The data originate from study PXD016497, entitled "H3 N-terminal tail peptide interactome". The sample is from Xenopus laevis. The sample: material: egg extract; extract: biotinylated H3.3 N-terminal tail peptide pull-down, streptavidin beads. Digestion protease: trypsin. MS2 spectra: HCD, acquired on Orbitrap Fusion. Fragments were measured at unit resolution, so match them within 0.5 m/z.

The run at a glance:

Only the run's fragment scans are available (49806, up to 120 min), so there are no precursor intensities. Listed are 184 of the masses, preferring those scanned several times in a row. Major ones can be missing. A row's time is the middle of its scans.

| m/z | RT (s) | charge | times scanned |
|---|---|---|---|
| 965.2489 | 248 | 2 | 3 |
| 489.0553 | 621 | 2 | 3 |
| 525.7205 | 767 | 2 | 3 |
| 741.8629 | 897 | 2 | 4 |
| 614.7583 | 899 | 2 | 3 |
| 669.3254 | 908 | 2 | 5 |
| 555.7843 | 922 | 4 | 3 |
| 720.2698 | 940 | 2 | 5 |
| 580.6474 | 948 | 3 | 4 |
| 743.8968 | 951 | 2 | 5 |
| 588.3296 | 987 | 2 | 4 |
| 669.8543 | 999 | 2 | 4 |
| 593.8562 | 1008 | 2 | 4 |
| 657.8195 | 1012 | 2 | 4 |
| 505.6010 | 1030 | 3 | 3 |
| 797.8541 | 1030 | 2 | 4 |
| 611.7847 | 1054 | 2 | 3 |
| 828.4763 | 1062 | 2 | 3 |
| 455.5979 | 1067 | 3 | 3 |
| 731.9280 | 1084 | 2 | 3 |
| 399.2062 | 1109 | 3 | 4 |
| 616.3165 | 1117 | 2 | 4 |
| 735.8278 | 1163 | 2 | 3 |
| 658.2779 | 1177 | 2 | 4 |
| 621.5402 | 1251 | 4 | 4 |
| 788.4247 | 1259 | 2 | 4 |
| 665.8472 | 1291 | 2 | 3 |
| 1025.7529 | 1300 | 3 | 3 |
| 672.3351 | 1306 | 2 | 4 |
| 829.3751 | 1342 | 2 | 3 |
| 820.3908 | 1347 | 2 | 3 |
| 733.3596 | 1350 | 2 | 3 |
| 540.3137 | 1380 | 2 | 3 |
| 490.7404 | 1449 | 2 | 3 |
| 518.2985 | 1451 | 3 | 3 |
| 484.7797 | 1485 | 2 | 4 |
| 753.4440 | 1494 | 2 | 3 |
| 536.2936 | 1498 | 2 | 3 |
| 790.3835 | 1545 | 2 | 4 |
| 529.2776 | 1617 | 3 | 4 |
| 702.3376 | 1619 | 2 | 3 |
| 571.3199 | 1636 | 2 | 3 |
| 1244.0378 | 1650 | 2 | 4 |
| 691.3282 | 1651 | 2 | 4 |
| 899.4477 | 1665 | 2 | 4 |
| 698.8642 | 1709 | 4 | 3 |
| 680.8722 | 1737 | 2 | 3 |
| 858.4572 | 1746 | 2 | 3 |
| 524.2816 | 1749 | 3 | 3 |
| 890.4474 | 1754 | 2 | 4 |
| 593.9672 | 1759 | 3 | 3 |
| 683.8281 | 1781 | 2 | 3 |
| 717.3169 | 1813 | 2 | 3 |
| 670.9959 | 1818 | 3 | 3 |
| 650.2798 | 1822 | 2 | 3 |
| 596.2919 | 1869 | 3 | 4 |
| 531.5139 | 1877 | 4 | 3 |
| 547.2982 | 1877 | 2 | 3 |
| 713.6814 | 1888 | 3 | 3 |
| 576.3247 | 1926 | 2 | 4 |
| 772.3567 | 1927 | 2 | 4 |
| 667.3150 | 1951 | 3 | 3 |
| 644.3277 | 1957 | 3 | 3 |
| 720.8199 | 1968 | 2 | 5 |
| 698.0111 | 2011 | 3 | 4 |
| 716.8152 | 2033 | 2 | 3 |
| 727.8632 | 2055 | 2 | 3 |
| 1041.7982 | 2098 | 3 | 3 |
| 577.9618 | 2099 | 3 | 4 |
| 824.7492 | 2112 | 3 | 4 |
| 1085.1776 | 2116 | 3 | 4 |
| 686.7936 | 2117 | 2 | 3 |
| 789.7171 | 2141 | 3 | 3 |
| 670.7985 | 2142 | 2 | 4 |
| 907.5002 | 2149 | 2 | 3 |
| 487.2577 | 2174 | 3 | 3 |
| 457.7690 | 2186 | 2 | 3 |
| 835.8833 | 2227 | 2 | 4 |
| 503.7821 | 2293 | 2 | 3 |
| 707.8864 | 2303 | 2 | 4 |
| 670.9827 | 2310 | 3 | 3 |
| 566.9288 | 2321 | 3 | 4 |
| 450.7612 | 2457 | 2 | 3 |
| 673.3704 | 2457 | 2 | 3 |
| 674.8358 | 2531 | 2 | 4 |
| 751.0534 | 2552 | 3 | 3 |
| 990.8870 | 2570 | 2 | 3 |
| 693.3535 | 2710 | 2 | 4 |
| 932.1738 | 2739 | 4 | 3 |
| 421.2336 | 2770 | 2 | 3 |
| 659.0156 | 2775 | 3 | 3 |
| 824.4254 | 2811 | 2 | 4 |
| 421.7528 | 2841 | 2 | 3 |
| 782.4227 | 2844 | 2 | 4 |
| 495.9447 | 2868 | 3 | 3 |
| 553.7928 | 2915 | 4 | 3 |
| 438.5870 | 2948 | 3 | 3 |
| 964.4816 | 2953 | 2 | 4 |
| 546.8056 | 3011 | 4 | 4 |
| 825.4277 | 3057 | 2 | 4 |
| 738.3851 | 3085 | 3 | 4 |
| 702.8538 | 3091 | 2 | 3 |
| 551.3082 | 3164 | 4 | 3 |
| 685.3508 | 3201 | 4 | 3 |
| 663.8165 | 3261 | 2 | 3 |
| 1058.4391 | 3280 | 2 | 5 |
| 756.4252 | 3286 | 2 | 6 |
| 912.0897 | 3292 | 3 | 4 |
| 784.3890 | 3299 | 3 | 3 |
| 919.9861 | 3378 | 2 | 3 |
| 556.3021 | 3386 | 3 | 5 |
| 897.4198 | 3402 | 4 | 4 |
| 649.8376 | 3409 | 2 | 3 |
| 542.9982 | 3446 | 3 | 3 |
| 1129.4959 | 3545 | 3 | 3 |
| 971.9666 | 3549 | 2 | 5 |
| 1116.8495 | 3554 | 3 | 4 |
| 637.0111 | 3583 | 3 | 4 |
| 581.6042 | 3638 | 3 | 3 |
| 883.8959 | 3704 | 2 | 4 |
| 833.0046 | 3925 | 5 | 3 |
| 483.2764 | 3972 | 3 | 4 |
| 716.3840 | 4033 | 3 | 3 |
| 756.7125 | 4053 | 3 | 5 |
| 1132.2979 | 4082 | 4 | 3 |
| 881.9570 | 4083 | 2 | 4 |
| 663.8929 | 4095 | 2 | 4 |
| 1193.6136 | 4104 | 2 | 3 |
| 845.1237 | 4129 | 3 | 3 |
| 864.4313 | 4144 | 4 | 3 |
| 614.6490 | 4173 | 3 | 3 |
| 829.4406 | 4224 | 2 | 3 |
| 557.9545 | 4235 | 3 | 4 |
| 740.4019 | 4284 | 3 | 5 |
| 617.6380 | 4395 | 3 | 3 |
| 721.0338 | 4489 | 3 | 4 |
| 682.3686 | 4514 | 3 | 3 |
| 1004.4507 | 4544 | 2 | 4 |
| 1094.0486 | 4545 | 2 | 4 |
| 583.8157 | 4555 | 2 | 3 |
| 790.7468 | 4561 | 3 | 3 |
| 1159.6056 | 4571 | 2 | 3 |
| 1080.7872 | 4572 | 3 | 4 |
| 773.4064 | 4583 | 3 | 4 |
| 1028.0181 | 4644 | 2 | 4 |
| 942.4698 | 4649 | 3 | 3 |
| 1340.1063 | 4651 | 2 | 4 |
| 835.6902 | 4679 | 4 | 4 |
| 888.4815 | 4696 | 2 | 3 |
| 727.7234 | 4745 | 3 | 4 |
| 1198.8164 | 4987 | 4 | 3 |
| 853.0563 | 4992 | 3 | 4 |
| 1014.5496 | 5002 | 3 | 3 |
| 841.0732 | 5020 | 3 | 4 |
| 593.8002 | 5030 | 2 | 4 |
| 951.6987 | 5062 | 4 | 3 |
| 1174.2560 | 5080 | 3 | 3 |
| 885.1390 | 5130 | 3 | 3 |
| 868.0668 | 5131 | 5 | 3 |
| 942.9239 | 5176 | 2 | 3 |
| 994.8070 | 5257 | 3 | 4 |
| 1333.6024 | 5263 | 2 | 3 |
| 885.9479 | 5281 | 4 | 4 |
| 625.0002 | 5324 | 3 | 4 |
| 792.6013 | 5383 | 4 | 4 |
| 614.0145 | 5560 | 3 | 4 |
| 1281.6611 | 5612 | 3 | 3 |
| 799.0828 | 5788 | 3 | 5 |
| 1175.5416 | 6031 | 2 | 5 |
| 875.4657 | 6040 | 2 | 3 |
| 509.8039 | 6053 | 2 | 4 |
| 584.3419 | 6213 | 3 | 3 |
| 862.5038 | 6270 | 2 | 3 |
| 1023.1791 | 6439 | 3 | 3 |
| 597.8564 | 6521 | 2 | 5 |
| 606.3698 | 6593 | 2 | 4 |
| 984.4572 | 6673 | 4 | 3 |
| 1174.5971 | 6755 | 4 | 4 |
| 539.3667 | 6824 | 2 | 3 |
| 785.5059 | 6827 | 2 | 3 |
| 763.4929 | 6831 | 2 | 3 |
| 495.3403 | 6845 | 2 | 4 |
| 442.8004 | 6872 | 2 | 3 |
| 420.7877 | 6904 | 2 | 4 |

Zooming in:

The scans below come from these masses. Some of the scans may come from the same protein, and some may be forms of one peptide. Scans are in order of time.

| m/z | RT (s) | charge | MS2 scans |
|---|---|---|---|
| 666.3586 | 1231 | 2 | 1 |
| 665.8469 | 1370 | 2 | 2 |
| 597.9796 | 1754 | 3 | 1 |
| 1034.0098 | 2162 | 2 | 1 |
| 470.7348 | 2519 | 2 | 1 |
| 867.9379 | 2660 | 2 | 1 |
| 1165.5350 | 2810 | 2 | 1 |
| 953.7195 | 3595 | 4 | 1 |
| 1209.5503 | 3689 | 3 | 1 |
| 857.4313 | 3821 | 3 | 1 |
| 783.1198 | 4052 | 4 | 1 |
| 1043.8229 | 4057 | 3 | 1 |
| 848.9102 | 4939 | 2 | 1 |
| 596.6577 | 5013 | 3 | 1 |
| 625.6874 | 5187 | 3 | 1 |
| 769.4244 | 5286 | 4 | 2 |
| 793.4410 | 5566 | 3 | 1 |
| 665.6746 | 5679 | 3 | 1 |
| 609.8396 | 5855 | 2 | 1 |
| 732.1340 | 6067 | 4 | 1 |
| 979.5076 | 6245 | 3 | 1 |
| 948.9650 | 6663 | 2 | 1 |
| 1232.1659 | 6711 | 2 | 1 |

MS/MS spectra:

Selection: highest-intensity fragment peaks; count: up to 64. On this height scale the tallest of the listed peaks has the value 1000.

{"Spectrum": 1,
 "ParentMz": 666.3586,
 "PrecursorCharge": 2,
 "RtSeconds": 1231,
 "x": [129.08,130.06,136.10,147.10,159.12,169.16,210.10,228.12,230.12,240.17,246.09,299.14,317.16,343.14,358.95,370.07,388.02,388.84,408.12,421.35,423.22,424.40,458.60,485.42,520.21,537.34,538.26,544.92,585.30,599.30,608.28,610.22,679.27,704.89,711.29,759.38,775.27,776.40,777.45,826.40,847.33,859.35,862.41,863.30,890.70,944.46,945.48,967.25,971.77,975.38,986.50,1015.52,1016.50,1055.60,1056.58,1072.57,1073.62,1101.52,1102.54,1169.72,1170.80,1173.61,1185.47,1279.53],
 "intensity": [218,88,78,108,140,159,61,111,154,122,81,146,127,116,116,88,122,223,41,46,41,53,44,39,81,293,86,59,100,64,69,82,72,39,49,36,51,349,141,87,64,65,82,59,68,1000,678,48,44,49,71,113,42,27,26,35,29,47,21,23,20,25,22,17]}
First choice: ASSAAPAPAAPPAPR
Posterior probability: 99%
Protein: Adenylyl cyclase-associated protein 1 (cap1.L, Q6DE60)
Fragment matches: 159.12: b2, 228.12: b3-H2O, 246.09: b3, 299.14: b4-H2O, 317.16: b4, 343.14: y3, 370.07: b5-H2O, 388.02: b5, 388.84: y8++, 423.22: y4-NH3, 424.40: y9++, 520.21: y5-NH3, 537.34: y5, 608.28: y6, 679.27: y7, 759.38: y8-NH3, 776.40: y8, 777.45: y8 M+1, 847.33: y9, 944.46: y10, 945.48: y10 M+1, 1015.52: y11, 1016.50: y11 M+1, 1173.61: y13

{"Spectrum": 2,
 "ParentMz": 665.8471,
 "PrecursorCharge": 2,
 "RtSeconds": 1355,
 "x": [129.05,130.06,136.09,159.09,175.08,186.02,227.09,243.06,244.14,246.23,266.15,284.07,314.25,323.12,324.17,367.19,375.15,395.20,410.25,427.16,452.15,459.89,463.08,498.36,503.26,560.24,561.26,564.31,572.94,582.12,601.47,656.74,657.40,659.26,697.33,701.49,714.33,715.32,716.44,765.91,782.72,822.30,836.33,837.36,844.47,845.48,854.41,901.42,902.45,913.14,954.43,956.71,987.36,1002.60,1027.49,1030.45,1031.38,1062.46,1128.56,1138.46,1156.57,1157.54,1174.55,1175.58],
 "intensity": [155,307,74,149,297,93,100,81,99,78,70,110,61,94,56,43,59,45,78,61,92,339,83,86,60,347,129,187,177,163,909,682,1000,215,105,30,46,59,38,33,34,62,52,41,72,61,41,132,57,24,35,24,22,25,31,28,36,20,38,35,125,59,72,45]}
First choice: not identified

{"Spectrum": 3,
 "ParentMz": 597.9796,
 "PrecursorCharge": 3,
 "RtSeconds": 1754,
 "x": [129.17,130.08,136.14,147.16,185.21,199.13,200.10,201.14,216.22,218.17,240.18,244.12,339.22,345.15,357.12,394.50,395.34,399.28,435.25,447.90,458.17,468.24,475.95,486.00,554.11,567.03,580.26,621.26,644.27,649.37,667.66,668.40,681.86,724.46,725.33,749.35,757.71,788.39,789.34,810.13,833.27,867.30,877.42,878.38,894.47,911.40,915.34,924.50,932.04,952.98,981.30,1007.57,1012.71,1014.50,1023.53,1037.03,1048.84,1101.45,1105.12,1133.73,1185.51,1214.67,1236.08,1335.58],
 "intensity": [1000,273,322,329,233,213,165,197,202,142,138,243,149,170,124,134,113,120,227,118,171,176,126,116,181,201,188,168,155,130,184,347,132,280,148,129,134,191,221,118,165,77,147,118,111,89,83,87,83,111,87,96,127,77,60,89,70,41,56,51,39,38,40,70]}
First choice: SKEIGGDVEKQADLFR
Posterior probability: 99%
Protein: Adenylyl cyclase-associated protein 1 (cap1.L, Q6DE60)
Fragment matches: 199.13: b2-NH3, 216.22: b2, 218.17: y3++, 345.15: b3, 435.25: y3, 458.17: b4 or b9++, 621.26: y5, 724.46: y13++, 749.35: y6, 789.34: y14++, 877.42: y7, 915.34: b9

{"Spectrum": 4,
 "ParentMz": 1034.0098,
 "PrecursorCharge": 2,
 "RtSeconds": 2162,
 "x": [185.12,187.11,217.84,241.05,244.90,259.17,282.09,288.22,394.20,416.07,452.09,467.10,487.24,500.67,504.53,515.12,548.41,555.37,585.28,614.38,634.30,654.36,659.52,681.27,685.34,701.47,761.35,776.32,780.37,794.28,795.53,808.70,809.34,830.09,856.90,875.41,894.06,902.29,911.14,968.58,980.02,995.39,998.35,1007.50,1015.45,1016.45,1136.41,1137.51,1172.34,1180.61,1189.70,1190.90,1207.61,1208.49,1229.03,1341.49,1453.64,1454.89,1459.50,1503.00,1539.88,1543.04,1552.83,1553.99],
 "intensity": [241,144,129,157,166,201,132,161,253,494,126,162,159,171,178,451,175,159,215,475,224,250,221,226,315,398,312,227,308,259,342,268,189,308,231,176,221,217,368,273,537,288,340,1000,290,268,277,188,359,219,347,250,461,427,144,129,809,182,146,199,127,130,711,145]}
First choice: TGQEVVFVAEPDNKNTYR
Posterior probability: 98%
Protein: Dolichyl-diphosphooligosaccharide--protein glycosyltransferase subunit 2 (rpn2.S, A0A8J0TXB6)
Fragment matches: 259.17: a3, 416.07: b4, 487.24: a5, 515.12: b5, 614.38: b6, 681.27: y5, 761.35: b7, 795.53: y6, 1007.50: y8, 1136.41: y9, 1137.51: y9 M+1, 1207.61: y10, 1208.49: y10 M+1, 1453.64: y12, 1552.83: y13, 1553.99: y13 M+1

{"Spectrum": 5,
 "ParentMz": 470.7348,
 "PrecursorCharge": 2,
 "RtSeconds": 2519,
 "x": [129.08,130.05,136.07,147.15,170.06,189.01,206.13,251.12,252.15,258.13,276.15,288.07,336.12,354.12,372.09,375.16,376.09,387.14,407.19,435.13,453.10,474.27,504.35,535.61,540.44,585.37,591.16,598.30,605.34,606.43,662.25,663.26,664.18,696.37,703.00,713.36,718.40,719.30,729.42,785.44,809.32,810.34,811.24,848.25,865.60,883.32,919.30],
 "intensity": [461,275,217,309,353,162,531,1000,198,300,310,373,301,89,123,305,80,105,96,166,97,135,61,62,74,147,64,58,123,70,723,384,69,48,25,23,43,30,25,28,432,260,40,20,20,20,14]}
First choice: MFGMVVEK
Posterior probability: 99%
Protein: Exportin-2 (cse1l, Q6GMY9)
Fragment matches: 129.08: y1-H2O, 147.15: y1, 251.12: a2, 258.13: y2-H2O, 276.15: y2, 336.12: b3, 375.16: y3, 376.09: y3 M+1, 474.27: y4, 605.34: y5, 662.25: y6, 663.26: y6 M+1, 809.32: y7, 810.34: y7 M+1

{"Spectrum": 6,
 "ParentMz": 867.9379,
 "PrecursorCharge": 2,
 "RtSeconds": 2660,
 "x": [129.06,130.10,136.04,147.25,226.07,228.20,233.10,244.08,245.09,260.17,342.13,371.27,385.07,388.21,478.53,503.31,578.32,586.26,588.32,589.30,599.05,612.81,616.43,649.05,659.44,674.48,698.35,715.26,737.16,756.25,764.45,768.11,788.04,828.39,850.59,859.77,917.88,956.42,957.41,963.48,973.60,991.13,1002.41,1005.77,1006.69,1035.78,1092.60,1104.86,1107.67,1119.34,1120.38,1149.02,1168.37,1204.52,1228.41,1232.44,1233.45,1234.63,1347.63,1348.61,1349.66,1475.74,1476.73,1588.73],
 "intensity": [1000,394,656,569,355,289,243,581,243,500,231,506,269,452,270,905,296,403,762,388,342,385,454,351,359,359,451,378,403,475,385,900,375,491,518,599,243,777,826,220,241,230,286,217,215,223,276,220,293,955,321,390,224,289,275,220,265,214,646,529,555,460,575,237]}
First choice: AENRDELQYLDQIK
Posterior probability: 99%
Protein: Thymidylate synthase (tyms.L, A1L2V6)
Fragment matches: 129.06: y1-H2O, 136.04: immonium Y, 147.25: y1, 260.17: y2, 388.21: y3, 503.31: y4, 586.26: b5, 616.43: y5, 674.48: b11++, 698.35: b6-NH3, 715.26: b6, 768.11: y12++, 828.39: b7, 956.42: b8, 1204.52: a10, 1347.63: b11, 1348.61: b11 M+1, 1475.74: b12, 1588.73: b13

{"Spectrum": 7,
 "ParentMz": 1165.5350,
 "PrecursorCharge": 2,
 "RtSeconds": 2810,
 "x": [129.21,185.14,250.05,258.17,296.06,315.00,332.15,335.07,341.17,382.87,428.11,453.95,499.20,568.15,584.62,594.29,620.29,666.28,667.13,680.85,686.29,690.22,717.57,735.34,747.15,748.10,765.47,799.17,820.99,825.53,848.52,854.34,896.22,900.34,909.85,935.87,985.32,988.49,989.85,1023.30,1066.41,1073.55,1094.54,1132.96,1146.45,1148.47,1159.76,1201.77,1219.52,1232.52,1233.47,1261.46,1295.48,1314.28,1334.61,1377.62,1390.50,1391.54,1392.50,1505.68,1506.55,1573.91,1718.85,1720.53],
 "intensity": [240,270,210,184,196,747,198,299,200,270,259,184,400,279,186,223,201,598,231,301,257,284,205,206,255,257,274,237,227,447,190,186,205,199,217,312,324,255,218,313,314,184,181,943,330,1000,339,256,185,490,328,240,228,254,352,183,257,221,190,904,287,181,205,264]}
First choice: GEQIALNVDGTSNDETSTYSTK
Posterior probability: 90%
Protein: MGC78924 protein (polr3e.L, Q6IP64)
Fragment matches: 129.21: y1-H2O, 315.00: b3, 335.07: y3, 428.11: b4, 499.20: b5, 594.29: b6-H2O, 686.29: y6, 825.53: b8, 1232.52: y11, 1233.47: y11 M+1, 1390.50: y13, 1391.54: y13 M+1, 1505.68: y14, 1506.55: y14 M+1, 1718.85: y16

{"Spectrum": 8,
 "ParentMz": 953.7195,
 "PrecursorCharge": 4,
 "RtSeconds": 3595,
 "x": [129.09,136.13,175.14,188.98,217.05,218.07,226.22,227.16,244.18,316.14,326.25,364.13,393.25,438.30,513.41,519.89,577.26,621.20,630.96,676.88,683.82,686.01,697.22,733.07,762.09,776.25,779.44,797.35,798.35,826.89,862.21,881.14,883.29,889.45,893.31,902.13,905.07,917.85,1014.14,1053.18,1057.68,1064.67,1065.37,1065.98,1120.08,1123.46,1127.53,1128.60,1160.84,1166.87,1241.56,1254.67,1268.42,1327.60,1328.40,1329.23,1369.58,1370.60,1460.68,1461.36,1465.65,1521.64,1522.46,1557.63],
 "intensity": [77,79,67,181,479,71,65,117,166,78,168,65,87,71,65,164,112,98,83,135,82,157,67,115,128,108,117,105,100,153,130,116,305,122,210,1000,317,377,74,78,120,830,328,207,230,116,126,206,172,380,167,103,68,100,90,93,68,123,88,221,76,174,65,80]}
First choice: SEVPNVEHPPALTANQPEVPAIGHSDTQVASYTEAR
Posterior probability: 90%
Protein: Zinc finger protein 638 isoform X1 (znf638.S, A0A8J1M0N6)
Fragment matches: 136.13: immonium Y, 175.14: y1, 188.98: a2, 217.05: b2, 316.14: b3, 364.13: y6++, 621.20: y5-H2O or y11++, 733.07: y13++, 797.35: y7, 902.13: y17++, 1064.67: y20++, 1128.60: y21++, 1327.60: y12, 1460.68: y28++, 1521.64: y14, 1522.46: y14 M+1

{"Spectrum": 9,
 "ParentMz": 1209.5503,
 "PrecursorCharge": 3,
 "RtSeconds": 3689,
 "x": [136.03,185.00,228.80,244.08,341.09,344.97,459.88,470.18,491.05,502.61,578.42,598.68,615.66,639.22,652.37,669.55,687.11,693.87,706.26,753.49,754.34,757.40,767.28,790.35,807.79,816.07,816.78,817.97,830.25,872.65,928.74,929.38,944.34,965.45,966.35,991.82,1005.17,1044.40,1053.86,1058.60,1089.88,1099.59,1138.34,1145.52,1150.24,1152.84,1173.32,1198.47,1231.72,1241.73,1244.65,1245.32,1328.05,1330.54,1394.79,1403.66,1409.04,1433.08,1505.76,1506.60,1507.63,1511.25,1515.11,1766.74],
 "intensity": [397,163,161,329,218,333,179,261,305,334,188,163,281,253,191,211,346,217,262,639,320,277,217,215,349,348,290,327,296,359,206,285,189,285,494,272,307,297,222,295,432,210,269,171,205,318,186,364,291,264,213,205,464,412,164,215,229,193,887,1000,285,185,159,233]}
First choice: NETDQVNKEANEEEIYTIPNEEAPTFENETK via the M+1 peak
Posterior probability: 85%
Alternatives: another sequence or form (prob. 15%)
Protein: Zinc finger protein 638 isoform X1 (znf638.S, A0A8J1M0N6)
Fragment matches: 136.03: immonium Y, 244.08: b2, 344.97: b3, 459.88: b4, 491.05: y4, 687.11: b6 or b12++, 753.49: y13++, 767.28: y6, 816.07: b14++, 872.65: b15++, 929.38: b8, 965.45: y8, 1058.60: b9, 1505.76: y13, 1506.60: y13 M+1

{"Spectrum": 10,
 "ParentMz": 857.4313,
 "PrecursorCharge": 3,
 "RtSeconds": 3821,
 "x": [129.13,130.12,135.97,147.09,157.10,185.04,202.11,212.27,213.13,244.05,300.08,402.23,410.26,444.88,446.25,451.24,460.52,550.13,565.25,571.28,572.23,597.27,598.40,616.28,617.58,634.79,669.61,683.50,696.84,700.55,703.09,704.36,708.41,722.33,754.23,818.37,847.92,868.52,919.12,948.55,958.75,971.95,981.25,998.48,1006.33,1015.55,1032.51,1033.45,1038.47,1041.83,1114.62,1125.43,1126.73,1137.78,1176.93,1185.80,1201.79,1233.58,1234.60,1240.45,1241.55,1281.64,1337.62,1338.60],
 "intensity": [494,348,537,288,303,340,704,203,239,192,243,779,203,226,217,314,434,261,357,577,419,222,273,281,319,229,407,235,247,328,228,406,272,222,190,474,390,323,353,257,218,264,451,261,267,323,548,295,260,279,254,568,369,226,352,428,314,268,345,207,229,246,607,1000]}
First choice: SNPGTVIHVTNLPDSGYSDQDILK
Posterior probability: 99%
Protein: Zinc finger protein 638 isoform X1 (znf638.S, A0A8J1M0N6)
Fragment matches: 129.13: y1-H2O, 135.97: immonium Y, 147.09: y1, 202.11: b2, 598.40: y5-H2O, 616.28: y5, 617.58: b12++, 634.79: y17+++, 669.61: y12++, 818.37: y7, 981.25: y8, 1006.33: b10, 1038.47: y9, 1041.83: b20++, 1125.43: y10, 1233.58: b12, 1240.45: y11, 1337.62: y12

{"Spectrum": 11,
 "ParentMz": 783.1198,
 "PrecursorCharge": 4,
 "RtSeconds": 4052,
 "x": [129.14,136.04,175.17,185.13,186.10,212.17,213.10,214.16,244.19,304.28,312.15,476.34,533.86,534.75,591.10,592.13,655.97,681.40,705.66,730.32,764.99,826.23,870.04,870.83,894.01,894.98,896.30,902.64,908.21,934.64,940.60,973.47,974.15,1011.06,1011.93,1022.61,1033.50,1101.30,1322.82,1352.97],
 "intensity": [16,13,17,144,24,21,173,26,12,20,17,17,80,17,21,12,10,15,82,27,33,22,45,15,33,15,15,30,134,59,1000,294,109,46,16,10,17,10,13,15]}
First choice: VIVPNMEFRAADEEAFEDNSEEYIRR
Posterior probability: 99%
Protein: Exportin-2 (cse1l, Q6GMY9)
Fragment matches: 136.04: immonium Y, 185.13: a2, 213.10: b2, 304.28: y4++, 533.86: y8++, 591.10: y9++, 764.99: y12++, 826.23: y20+++, 870.04: y21+++, 894.01: y14++, 908.21: y22+++, 973.47: y24+++, 1011.06: y25+++

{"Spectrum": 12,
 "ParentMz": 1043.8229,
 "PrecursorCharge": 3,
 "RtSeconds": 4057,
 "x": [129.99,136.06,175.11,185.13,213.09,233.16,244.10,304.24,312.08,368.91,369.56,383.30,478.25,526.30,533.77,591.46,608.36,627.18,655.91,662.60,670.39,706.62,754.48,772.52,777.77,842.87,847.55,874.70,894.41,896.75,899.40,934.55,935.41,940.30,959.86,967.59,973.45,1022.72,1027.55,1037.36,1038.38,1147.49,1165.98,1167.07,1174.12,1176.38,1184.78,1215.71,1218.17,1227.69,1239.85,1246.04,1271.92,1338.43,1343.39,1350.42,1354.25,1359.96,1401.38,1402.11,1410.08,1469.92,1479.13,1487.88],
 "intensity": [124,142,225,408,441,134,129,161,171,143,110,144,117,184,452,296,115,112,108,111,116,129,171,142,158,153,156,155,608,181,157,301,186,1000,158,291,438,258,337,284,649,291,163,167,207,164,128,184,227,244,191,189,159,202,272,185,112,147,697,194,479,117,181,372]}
Same neutral mass as scan 11, in a different charge state and at about the same time. Shared peaks include scan 11's b2, y4++, y8++, y9++ and y24+++.
First choice: VIVPNMEFRAADEEAFEDNSEEYIRR
Posterior probability: 90%
Protein: Exportin-2 (cse1l, Q6GMY9)
Fragment matches: 136.06: immonium Y, 175.11: y1, 185.13: a2, 213.09: b2, 304.24: y4++, 312.08: b3, 368.91: y5++, 533.77: y8++, 591.46: y9++, 655.91: y10++, 940.30: y23+++, 973.45: y24+++, 1022.72: y17++, 1174.12: y19++, 1343.39: b23++ or b12, 1410.08: y23++

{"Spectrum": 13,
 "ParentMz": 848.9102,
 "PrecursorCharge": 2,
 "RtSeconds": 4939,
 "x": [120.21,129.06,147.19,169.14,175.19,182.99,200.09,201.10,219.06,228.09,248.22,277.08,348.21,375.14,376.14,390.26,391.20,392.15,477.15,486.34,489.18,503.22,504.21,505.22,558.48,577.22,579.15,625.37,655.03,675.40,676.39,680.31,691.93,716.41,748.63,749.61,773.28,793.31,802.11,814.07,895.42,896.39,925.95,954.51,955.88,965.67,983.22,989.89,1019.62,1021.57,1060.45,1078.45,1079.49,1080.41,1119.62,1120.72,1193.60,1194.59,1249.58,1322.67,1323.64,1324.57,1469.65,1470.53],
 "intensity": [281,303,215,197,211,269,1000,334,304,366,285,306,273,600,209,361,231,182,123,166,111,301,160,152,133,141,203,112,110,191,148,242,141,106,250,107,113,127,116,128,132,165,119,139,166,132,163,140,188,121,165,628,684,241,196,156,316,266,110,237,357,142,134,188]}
First choice: NLFEDPSTLTSICEK
Posterior probability: 99%
Protein: Exportin-2 (cse1l, Q6GMY9)
Fragment matches: 120.21: immonium F, 129.06: y1-H2O, 147.19: y1, 200.09: a2, 228.09: b2, 375.14: b3, 376.14: b3 M+1, 486.34: b4-H2O, 579.15: y5, 680.31: y6, 716.41: b6, 793.31: y7, 1060.45: y10-H2O, 1078.45: y10, 1193.60: y11, 1194.59: y11 M+1, 1322.67: y12, 1469.65: y13

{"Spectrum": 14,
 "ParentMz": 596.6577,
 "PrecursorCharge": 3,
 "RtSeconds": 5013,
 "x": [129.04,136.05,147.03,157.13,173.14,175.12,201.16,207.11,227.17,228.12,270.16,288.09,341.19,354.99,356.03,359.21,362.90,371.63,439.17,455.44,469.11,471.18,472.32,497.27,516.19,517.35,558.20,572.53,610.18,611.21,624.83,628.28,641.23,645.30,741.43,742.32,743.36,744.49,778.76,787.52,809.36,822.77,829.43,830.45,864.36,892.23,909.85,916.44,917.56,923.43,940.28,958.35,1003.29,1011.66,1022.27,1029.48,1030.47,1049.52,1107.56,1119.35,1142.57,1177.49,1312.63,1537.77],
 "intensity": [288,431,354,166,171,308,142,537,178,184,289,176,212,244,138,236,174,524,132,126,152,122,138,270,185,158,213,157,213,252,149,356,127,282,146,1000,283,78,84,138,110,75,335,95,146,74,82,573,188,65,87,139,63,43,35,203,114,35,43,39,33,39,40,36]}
First choice: SSIINLMLSSPEQIQK
Posterior probability: 99%
Protein: a variant or close relative of Exportin-2 (cse1l, Q6GMY9)
Fragment matches: 129.04: y1-H2O, 147.03: y1, 175.12: b2, 201.16: b4++, 270.16: b3-H2O, 288.09: b3, 371.63: y6++, 471.18: b9-H2O++, 497.27: b5-H2O, 516.19: y4, 572.53: b11++, 611.21: b6-NH3, 628.28: b6, 645.30: y5, 742.32: y6, 743.36: y6 M+1, 829.43: y7, 830.45: y7 M+1, 916.44: y8, 917.56: y8 M+1, 1029.48: y9, 1030.47: y9 M+1, 1142.57: y10-H2O

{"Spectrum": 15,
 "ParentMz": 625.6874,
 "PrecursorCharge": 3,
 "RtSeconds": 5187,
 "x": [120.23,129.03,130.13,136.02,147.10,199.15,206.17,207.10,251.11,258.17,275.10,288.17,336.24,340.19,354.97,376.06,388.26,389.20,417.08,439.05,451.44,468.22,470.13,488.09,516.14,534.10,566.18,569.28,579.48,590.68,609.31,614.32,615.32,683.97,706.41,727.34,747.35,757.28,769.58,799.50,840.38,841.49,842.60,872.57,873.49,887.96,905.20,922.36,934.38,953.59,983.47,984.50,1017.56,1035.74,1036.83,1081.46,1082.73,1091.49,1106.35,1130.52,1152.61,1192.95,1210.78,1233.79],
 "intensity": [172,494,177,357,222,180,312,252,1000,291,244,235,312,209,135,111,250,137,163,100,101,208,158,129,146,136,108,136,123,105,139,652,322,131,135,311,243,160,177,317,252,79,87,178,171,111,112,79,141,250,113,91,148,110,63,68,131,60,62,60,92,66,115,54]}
Against scan 5, the neutral mass is about 934.59 Da heavier. Recurring here: that scan's b3 and y1. Shifted by that mass: scan 5's y2 to 1210.78 (y10 here).
First choice: MFGMVVEKIIIPEIQK
Posterior probability: 99%
Protein: Exportin-2 (cse1l, Q6GMY9)
Fragment matches: 129.03: y1-H2O, 147.10: y1, 251.11: a2, 258.17: y2-NH3, 275.10: y2, 336.24: b3, 388.26: y3, 566.18: b5, 614.32: y5, 615.32: y5 M+1, 727.34: y6, 840.38: y7, 841.49: y7 M+1, 872.57: y15++, 922.36: b8, 953.59: y8, 1130.52: b10-H2O, 1210.78: y10

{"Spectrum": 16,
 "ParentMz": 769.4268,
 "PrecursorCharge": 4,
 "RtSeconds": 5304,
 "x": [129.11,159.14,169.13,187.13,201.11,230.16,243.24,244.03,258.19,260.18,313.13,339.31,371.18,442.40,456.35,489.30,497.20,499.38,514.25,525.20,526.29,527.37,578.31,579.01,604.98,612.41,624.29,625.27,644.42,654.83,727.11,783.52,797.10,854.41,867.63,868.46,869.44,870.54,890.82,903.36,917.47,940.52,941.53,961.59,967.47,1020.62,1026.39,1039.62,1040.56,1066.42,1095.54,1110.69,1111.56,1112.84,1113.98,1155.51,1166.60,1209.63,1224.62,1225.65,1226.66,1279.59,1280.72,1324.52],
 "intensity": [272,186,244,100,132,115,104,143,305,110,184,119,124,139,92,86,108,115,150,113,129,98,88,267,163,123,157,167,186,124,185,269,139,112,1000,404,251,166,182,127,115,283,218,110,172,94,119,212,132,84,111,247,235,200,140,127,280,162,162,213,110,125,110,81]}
First choice: LFNHLSSLNESVPALGWVAVAPKPGPFVK
Posterior probability: 99%
Protein: Adenylyl cyclase-associated protein 1 (cap1.L, Q6DE60)
Fragment matches: 129.11: y1-H2O, 159.14: immonium W, 313.13: b5++, 578.31: b10++, 625.27: b5, 644.42: y6, 727.11: y14++, 783.52: y15++, 867.63: y17++, 940.52: y9, 941.53: y9 M+1, 1026.39: b9, 1039.62: y10, 1040.56: y10 M+1, 1110.69: y11, 1155.51: b10, 1209.63: y12, 1224.62: b11-H2O, 1225.65: y24++ or b11-NH3

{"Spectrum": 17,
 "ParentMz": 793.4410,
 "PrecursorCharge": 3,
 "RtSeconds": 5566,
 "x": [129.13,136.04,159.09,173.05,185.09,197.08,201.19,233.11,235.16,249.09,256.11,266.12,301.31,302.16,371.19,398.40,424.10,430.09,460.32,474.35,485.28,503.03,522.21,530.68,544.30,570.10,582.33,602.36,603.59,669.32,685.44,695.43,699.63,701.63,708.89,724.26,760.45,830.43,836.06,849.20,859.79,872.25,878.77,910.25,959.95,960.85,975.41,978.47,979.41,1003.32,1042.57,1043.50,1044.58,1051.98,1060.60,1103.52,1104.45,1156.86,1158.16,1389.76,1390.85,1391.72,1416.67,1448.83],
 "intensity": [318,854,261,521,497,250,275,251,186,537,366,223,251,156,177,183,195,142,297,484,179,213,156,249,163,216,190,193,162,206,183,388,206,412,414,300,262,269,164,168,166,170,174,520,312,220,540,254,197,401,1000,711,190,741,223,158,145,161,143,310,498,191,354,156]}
First choice: YLPSVTSQLPHLPSVAASLLER
Posterior probability: 90%
Protein: Coiled-coil domain-containing protein 22 (ccdc22, Q6PA15)
Fragment matches: 136.04: immonium Y, 249.09: a2, 669.32: y19+++ or b12++, 695.43: y13++, 701.63: y20+++, 859.79: y16++, 910.25: y17++, 959.95: y18++, 1003.32: y19++, 1042.57: y10, 1043.50: y10 M+1, 1051.98: y20++, 1389.76: y13

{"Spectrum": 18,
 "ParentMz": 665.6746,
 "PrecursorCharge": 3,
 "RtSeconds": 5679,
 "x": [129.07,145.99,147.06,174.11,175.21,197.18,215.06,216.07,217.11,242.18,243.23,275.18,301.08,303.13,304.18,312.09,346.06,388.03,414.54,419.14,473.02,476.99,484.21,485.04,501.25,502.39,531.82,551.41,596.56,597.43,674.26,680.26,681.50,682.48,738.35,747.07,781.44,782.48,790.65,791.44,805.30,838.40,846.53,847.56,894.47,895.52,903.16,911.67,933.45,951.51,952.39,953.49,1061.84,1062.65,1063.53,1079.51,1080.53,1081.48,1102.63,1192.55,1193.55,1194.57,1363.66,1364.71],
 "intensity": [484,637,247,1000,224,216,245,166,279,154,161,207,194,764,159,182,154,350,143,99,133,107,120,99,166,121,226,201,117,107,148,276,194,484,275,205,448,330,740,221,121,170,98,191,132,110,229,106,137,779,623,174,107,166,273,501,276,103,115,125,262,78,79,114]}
First choice: [Acetyl]-MELSEGNLQGLTEYLKK
Posterior probability: 99%
Protein: Exportin-2 (cse1l, Q6GMY9)
Fragment matches: 129.07: y1-H2O, 145.99: a1, 174.11: b1, 275.18: y2, 303.13: b2, 388.03: a3 or y3, 551.41: y4 or b10++, 680.26: y5, 682.48: y12++, 747.07: y13++, 781.44: y6, 790.65: y14++, 894.47: y7, 911.67: y16++, 951.51: y8, 1079.51: y9, 1080.53: y9 M+1, 1192.55: y10, 1363.66: y12

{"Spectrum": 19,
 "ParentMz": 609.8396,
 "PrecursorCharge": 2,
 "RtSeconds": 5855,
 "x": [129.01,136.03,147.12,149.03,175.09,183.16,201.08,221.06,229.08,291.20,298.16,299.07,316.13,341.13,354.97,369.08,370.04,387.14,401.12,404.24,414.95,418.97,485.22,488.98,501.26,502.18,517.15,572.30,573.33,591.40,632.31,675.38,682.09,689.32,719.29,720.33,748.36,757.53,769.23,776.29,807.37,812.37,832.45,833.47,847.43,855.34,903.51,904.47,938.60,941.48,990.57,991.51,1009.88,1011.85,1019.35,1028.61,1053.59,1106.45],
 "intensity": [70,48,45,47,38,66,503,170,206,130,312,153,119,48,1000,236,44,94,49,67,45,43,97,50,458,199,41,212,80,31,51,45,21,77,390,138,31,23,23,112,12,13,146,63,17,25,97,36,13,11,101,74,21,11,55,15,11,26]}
First choice: DLSAIFAPLSGK
Posterior probability: 99%
Protein: Adenylyl cyclase-associated protein 1 (cap1.L, Q6DE60)
Fragment matches: 129.01: y1-H2O, 147.12: y1, 201.08: a2, 229.08: b2, 291.20: y3, 298.16: b3-H2O, 316.13: b3, 369.08: b4-H2O, 370.04: b4-H2O M+1, 387.14: b4, 404.24: y4, 501.26: y5, 502.18: y5 M+1, 572.30: y6, 573.33: y6 M+1, 719.29: y7, 720.33: y7 M+1, 832.45: y8, 833.47: y8 M+1, 903.51: y9, 904.47: y9 M+1, 990.57: y10, 991.51: y10 M+1

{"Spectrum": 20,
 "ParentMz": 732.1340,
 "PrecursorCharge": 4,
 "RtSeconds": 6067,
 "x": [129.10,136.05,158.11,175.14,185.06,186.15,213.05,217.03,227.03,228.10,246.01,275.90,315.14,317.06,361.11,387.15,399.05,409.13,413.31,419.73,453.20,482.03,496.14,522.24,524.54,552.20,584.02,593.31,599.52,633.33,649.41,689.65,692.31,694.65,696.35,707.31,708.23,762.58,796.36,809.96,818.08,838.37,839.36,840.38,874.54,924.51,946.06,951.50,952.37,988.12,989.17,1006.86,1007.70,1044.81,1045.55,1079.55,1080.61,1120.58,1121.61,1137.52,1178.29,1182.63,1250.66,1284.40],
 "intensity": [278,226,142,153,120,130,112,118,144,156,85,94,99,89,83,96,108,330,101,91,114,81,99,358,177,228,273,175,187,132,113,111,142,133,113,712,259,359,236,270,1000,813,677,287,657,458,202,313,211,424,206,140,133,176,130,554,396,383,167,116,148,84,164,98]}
First choice: LSDHVGTEPALKEEQIVQLMNAIFSR
Posterior probability: 99%
Protein: Dolichyl-diphosphooligosaccharide--protein glycosyltransferase subunit 2 (rpn2.S, A0A8J0TXB6)
Fragment matches: 175.14: y1, 227.03: b4++, 409.13: y3, 419.73: y7++, 453.20: b4, 522.24: y4, 552.20: b5, 593.31: y5, 689.65: b13++, 692.31: b7-H2O, 707.31: y6, 708.23: y6 M+1, 818.08: b15++, 838.37: y7, 874.54: b16++, 951.50: y8, 952.37: y8 M+1, 988.12: b18++, 1044.81: b19++, 1079.55: y9, 1080.61: y9 M+1, 1120.58: b11, 1121.61: b11 M+1

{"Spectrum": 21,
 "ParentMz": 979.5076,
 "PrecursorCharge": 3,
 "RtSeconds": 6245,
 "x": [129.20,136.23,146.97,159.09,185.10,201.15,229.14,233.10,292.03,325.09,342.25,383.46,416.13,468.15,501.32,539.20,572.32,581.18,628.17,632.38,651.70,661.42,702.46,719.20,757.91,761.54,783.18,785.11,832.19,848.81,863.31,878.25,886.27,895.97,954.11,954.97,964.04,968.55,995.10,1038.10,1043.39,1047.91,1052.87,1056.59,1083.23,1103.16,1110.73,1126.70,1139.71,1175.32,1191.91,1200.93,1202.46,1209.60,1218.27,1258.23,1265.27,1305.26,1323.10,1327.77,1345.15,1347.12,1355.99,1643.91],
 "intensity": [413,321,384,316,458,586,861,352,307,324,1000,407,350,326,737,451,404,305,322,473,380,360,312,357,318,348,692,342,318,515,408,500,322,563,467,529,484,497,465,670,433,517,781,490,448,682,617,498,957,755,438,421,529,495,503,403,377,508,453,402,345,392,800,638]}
Against scan 19, the neutral mass is about 1717.84 Da heavier. The peaks in common include scan 19's b2, y5 and y6.
First choice: DILVM[Oxidation]ASQYQQPAEKDLSAIFAPLSGK
Posterior probability: 99%
Protein: Adenylyl cyclase-associated protein 1 (cap1.L, Q6DE60)
Fragment matches: 136.23: immonium Y, 201.15: a2, 229.14: b2, 342.25: b3, 501.32: y5, 572.32: y6, 1139.71: y21++, 1175.32: y22++, 1643.91: y16

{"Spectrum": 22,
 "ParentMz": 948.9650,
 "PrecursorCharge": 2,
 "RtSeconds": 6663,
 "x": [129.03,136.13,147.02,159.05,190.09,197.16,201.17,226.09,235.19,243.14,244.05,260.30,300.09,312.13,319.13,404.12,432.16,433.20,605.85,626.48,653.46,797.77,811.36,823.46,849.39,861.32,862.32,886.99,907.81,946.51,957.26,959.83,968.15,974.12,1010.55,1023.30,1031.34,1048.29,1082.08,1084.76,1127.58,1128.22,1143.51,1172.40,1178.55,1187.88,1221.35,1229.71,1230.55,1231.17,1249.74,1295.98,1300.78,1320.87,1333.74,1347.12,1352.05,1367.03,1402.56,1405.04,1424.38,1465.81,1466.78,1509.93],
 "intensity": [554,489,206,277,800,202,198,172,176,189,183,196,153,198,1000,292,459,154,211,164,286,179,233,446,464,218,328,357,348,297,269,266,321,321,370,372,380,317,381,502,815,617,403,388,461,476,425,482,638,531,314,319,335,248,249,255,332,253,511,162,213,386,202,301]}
First choice: [Acetyl]-M[Oxidation]ELSEANLQGLTEYLK
Posterior probability: 99%
Protein: a variant or close relative of Exportin-2 (cse1l, Q6GMY9)
Fragment matches: 129.03: y1-H2O, 136.13: immonium Y, 147.02: y1, 190.09: b1, 243.14: y2-NH3, 260.30: y2, 319.13: b2, 404.12: a3, 432.16: b3, 433.20: b3 M+1, 653.46: y5, 823.46: y7, 946.51: b8, 1178.55: y10, 1249.74: y11, 1465.81: y13, 1466.78: y13 M+1

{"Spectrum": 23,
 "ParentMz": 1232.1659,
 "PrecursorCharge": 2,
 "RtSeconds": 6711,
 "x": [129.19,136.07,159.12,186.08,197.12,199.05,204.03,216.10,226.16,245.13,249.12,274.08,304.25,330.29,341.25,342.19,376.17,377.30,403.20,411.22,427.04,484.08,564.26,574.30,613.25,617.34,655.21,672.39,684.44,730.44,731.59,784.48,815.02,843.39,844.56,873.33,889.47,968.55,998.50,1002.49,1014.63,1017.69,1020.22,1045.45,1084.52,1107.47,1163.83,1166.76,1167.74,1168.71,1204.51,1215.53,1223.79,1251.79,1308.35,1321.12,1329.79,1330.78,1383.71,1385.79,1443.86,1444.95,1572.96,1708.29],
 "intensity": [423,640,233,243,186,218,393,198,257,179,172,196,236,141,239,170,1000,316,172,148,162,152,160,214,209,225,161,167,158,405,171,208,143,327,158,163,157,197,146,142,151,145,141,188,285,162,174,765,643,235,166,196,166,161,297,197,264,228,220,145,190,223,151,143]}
First choice: YLESVEGNQNYPLLLLTLVER
Posterior probability: 90%
Protein: Exportin-2 (cse1l, Q6GMY9)
Fragment matches: 249.12: a2, 304.25: y2, 403.20: y3, 564.26: a5, 574.30: b5-H2O, 617.34: y5, 730.44: y6, 731.59: y6 M+1, 843.39: y7 or y14++, 1002.49: b9-H2O, 1166.76: y10, 1167.74: y10 M+1, 1329.79: y11, 1330.78: y11 M+1, 1443.86: y12

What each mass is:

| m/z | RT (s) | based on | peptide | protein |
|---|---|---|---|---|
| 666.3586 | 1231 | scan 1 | ASSAAPAPAAPPAPR | cap1.L |
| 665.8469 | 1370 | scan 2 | unknown | - |
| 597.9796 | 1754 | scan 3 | SKEIGGDVEKQADLFR | cap1.L |
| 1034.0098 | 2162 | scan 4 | TGQEVVFVAEPDNKNTYR | rpn2.S |
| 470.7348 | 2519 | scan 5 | MFGMVVEK | cse1l |
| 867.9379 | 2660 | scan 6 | AENRDELQYLDQIK | tyms.L |
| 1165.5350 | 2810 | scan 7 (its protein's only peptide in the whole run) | GEQIALNVDGTSNDETSTYSTK | polr3e.L (rests on one peptide) |
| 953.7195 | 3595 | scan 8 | SEVPNVEHPPALTANQPEVPAIGHSDTQVASYTEAR | znf638.S |
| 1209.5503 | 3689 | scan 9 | NETDQVNKEANEEEIYTIPNEEAPTFENETK via the M+1 peak | znf638.S |
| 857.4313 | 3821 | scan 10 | SNPGTVIHVTNLPDSGYSDQDILK | znf638.S |
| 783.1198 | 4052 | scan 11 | VIVPNMEFRAADEEAFEDNSEEYIRR | cse1l |
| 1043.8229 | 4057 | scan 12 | VIVPNMEFRAADEEAFEDNSEEYIRR | cse1l |
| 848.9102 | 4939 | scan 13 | NLFEDPSTLTSICEK | cse1l |
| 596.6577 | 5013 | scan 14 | SSIINLMLSSPEQIQK | a variant or close relative of cse1l |
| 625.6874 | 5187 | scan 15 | MFGMVVEKIIIPEIQK | cse1l |
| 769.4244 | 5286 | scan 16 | LFNHLSSLNESVPALGWVAVAPKPGPFVK | cap1.L |
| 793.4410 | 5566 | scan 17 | YLPSVTSQLPHLPSVAASLLER | ccdc22 |
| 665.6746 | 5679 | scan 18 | [Acetyl]-MELSEGNLQGLTEYLKK | cse1l |
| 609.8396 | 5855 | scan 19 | DLSAIFAPLSGK | cap1.L |
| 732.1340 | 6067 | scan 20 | LSDHVGTEPALKEEQIVQLMNAIFSR | rpn2.S |
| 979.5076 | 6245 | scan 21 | DILVM[Oxidation]ASQYQQPAEKDLSAIFAPLSGK | cap1.L |
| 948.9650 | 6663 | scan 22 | [Acetyl]-M[Oxidation]ELSEANLQGLTEYLK | a variant or close relative of cse1l |
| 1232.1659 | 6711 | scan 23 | YLESVEGNQNYPLLLLTLVER | cse1l |

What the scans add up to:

- Scans 1, 3, 16, 19 and 21: 5 peptides of Adenylyl cyclase-associated protein 1 (cap1.L, Q6DE60). These scans cover residues 56-71, 79-105, 121-149 and 208-222 of its 476 residues.
- Scans 4 and 20: 2 peptides of Dolichyl-diphosphooligosaccharide--protein glycosyltransferase subunit 2 (rpn2.S, A0A8J0TXB6). These scans cover residues 224-249 and 449-466 of its 650 residues.
- Scans 5, 11, 12, 13, 14, 15, 18, 22 and 23: 8 peptides of Exportin-2 (cse1l, Q6GMY9) or of its close relatives.
- Scans 8, 9 and 10: 3 peptides of Zinc finger protein 638 isoform X1 (znf638.S, A0A8J1M0N6). These scans cover residues 461-496, 869-892 and 1362-1392 of its 2444 residues.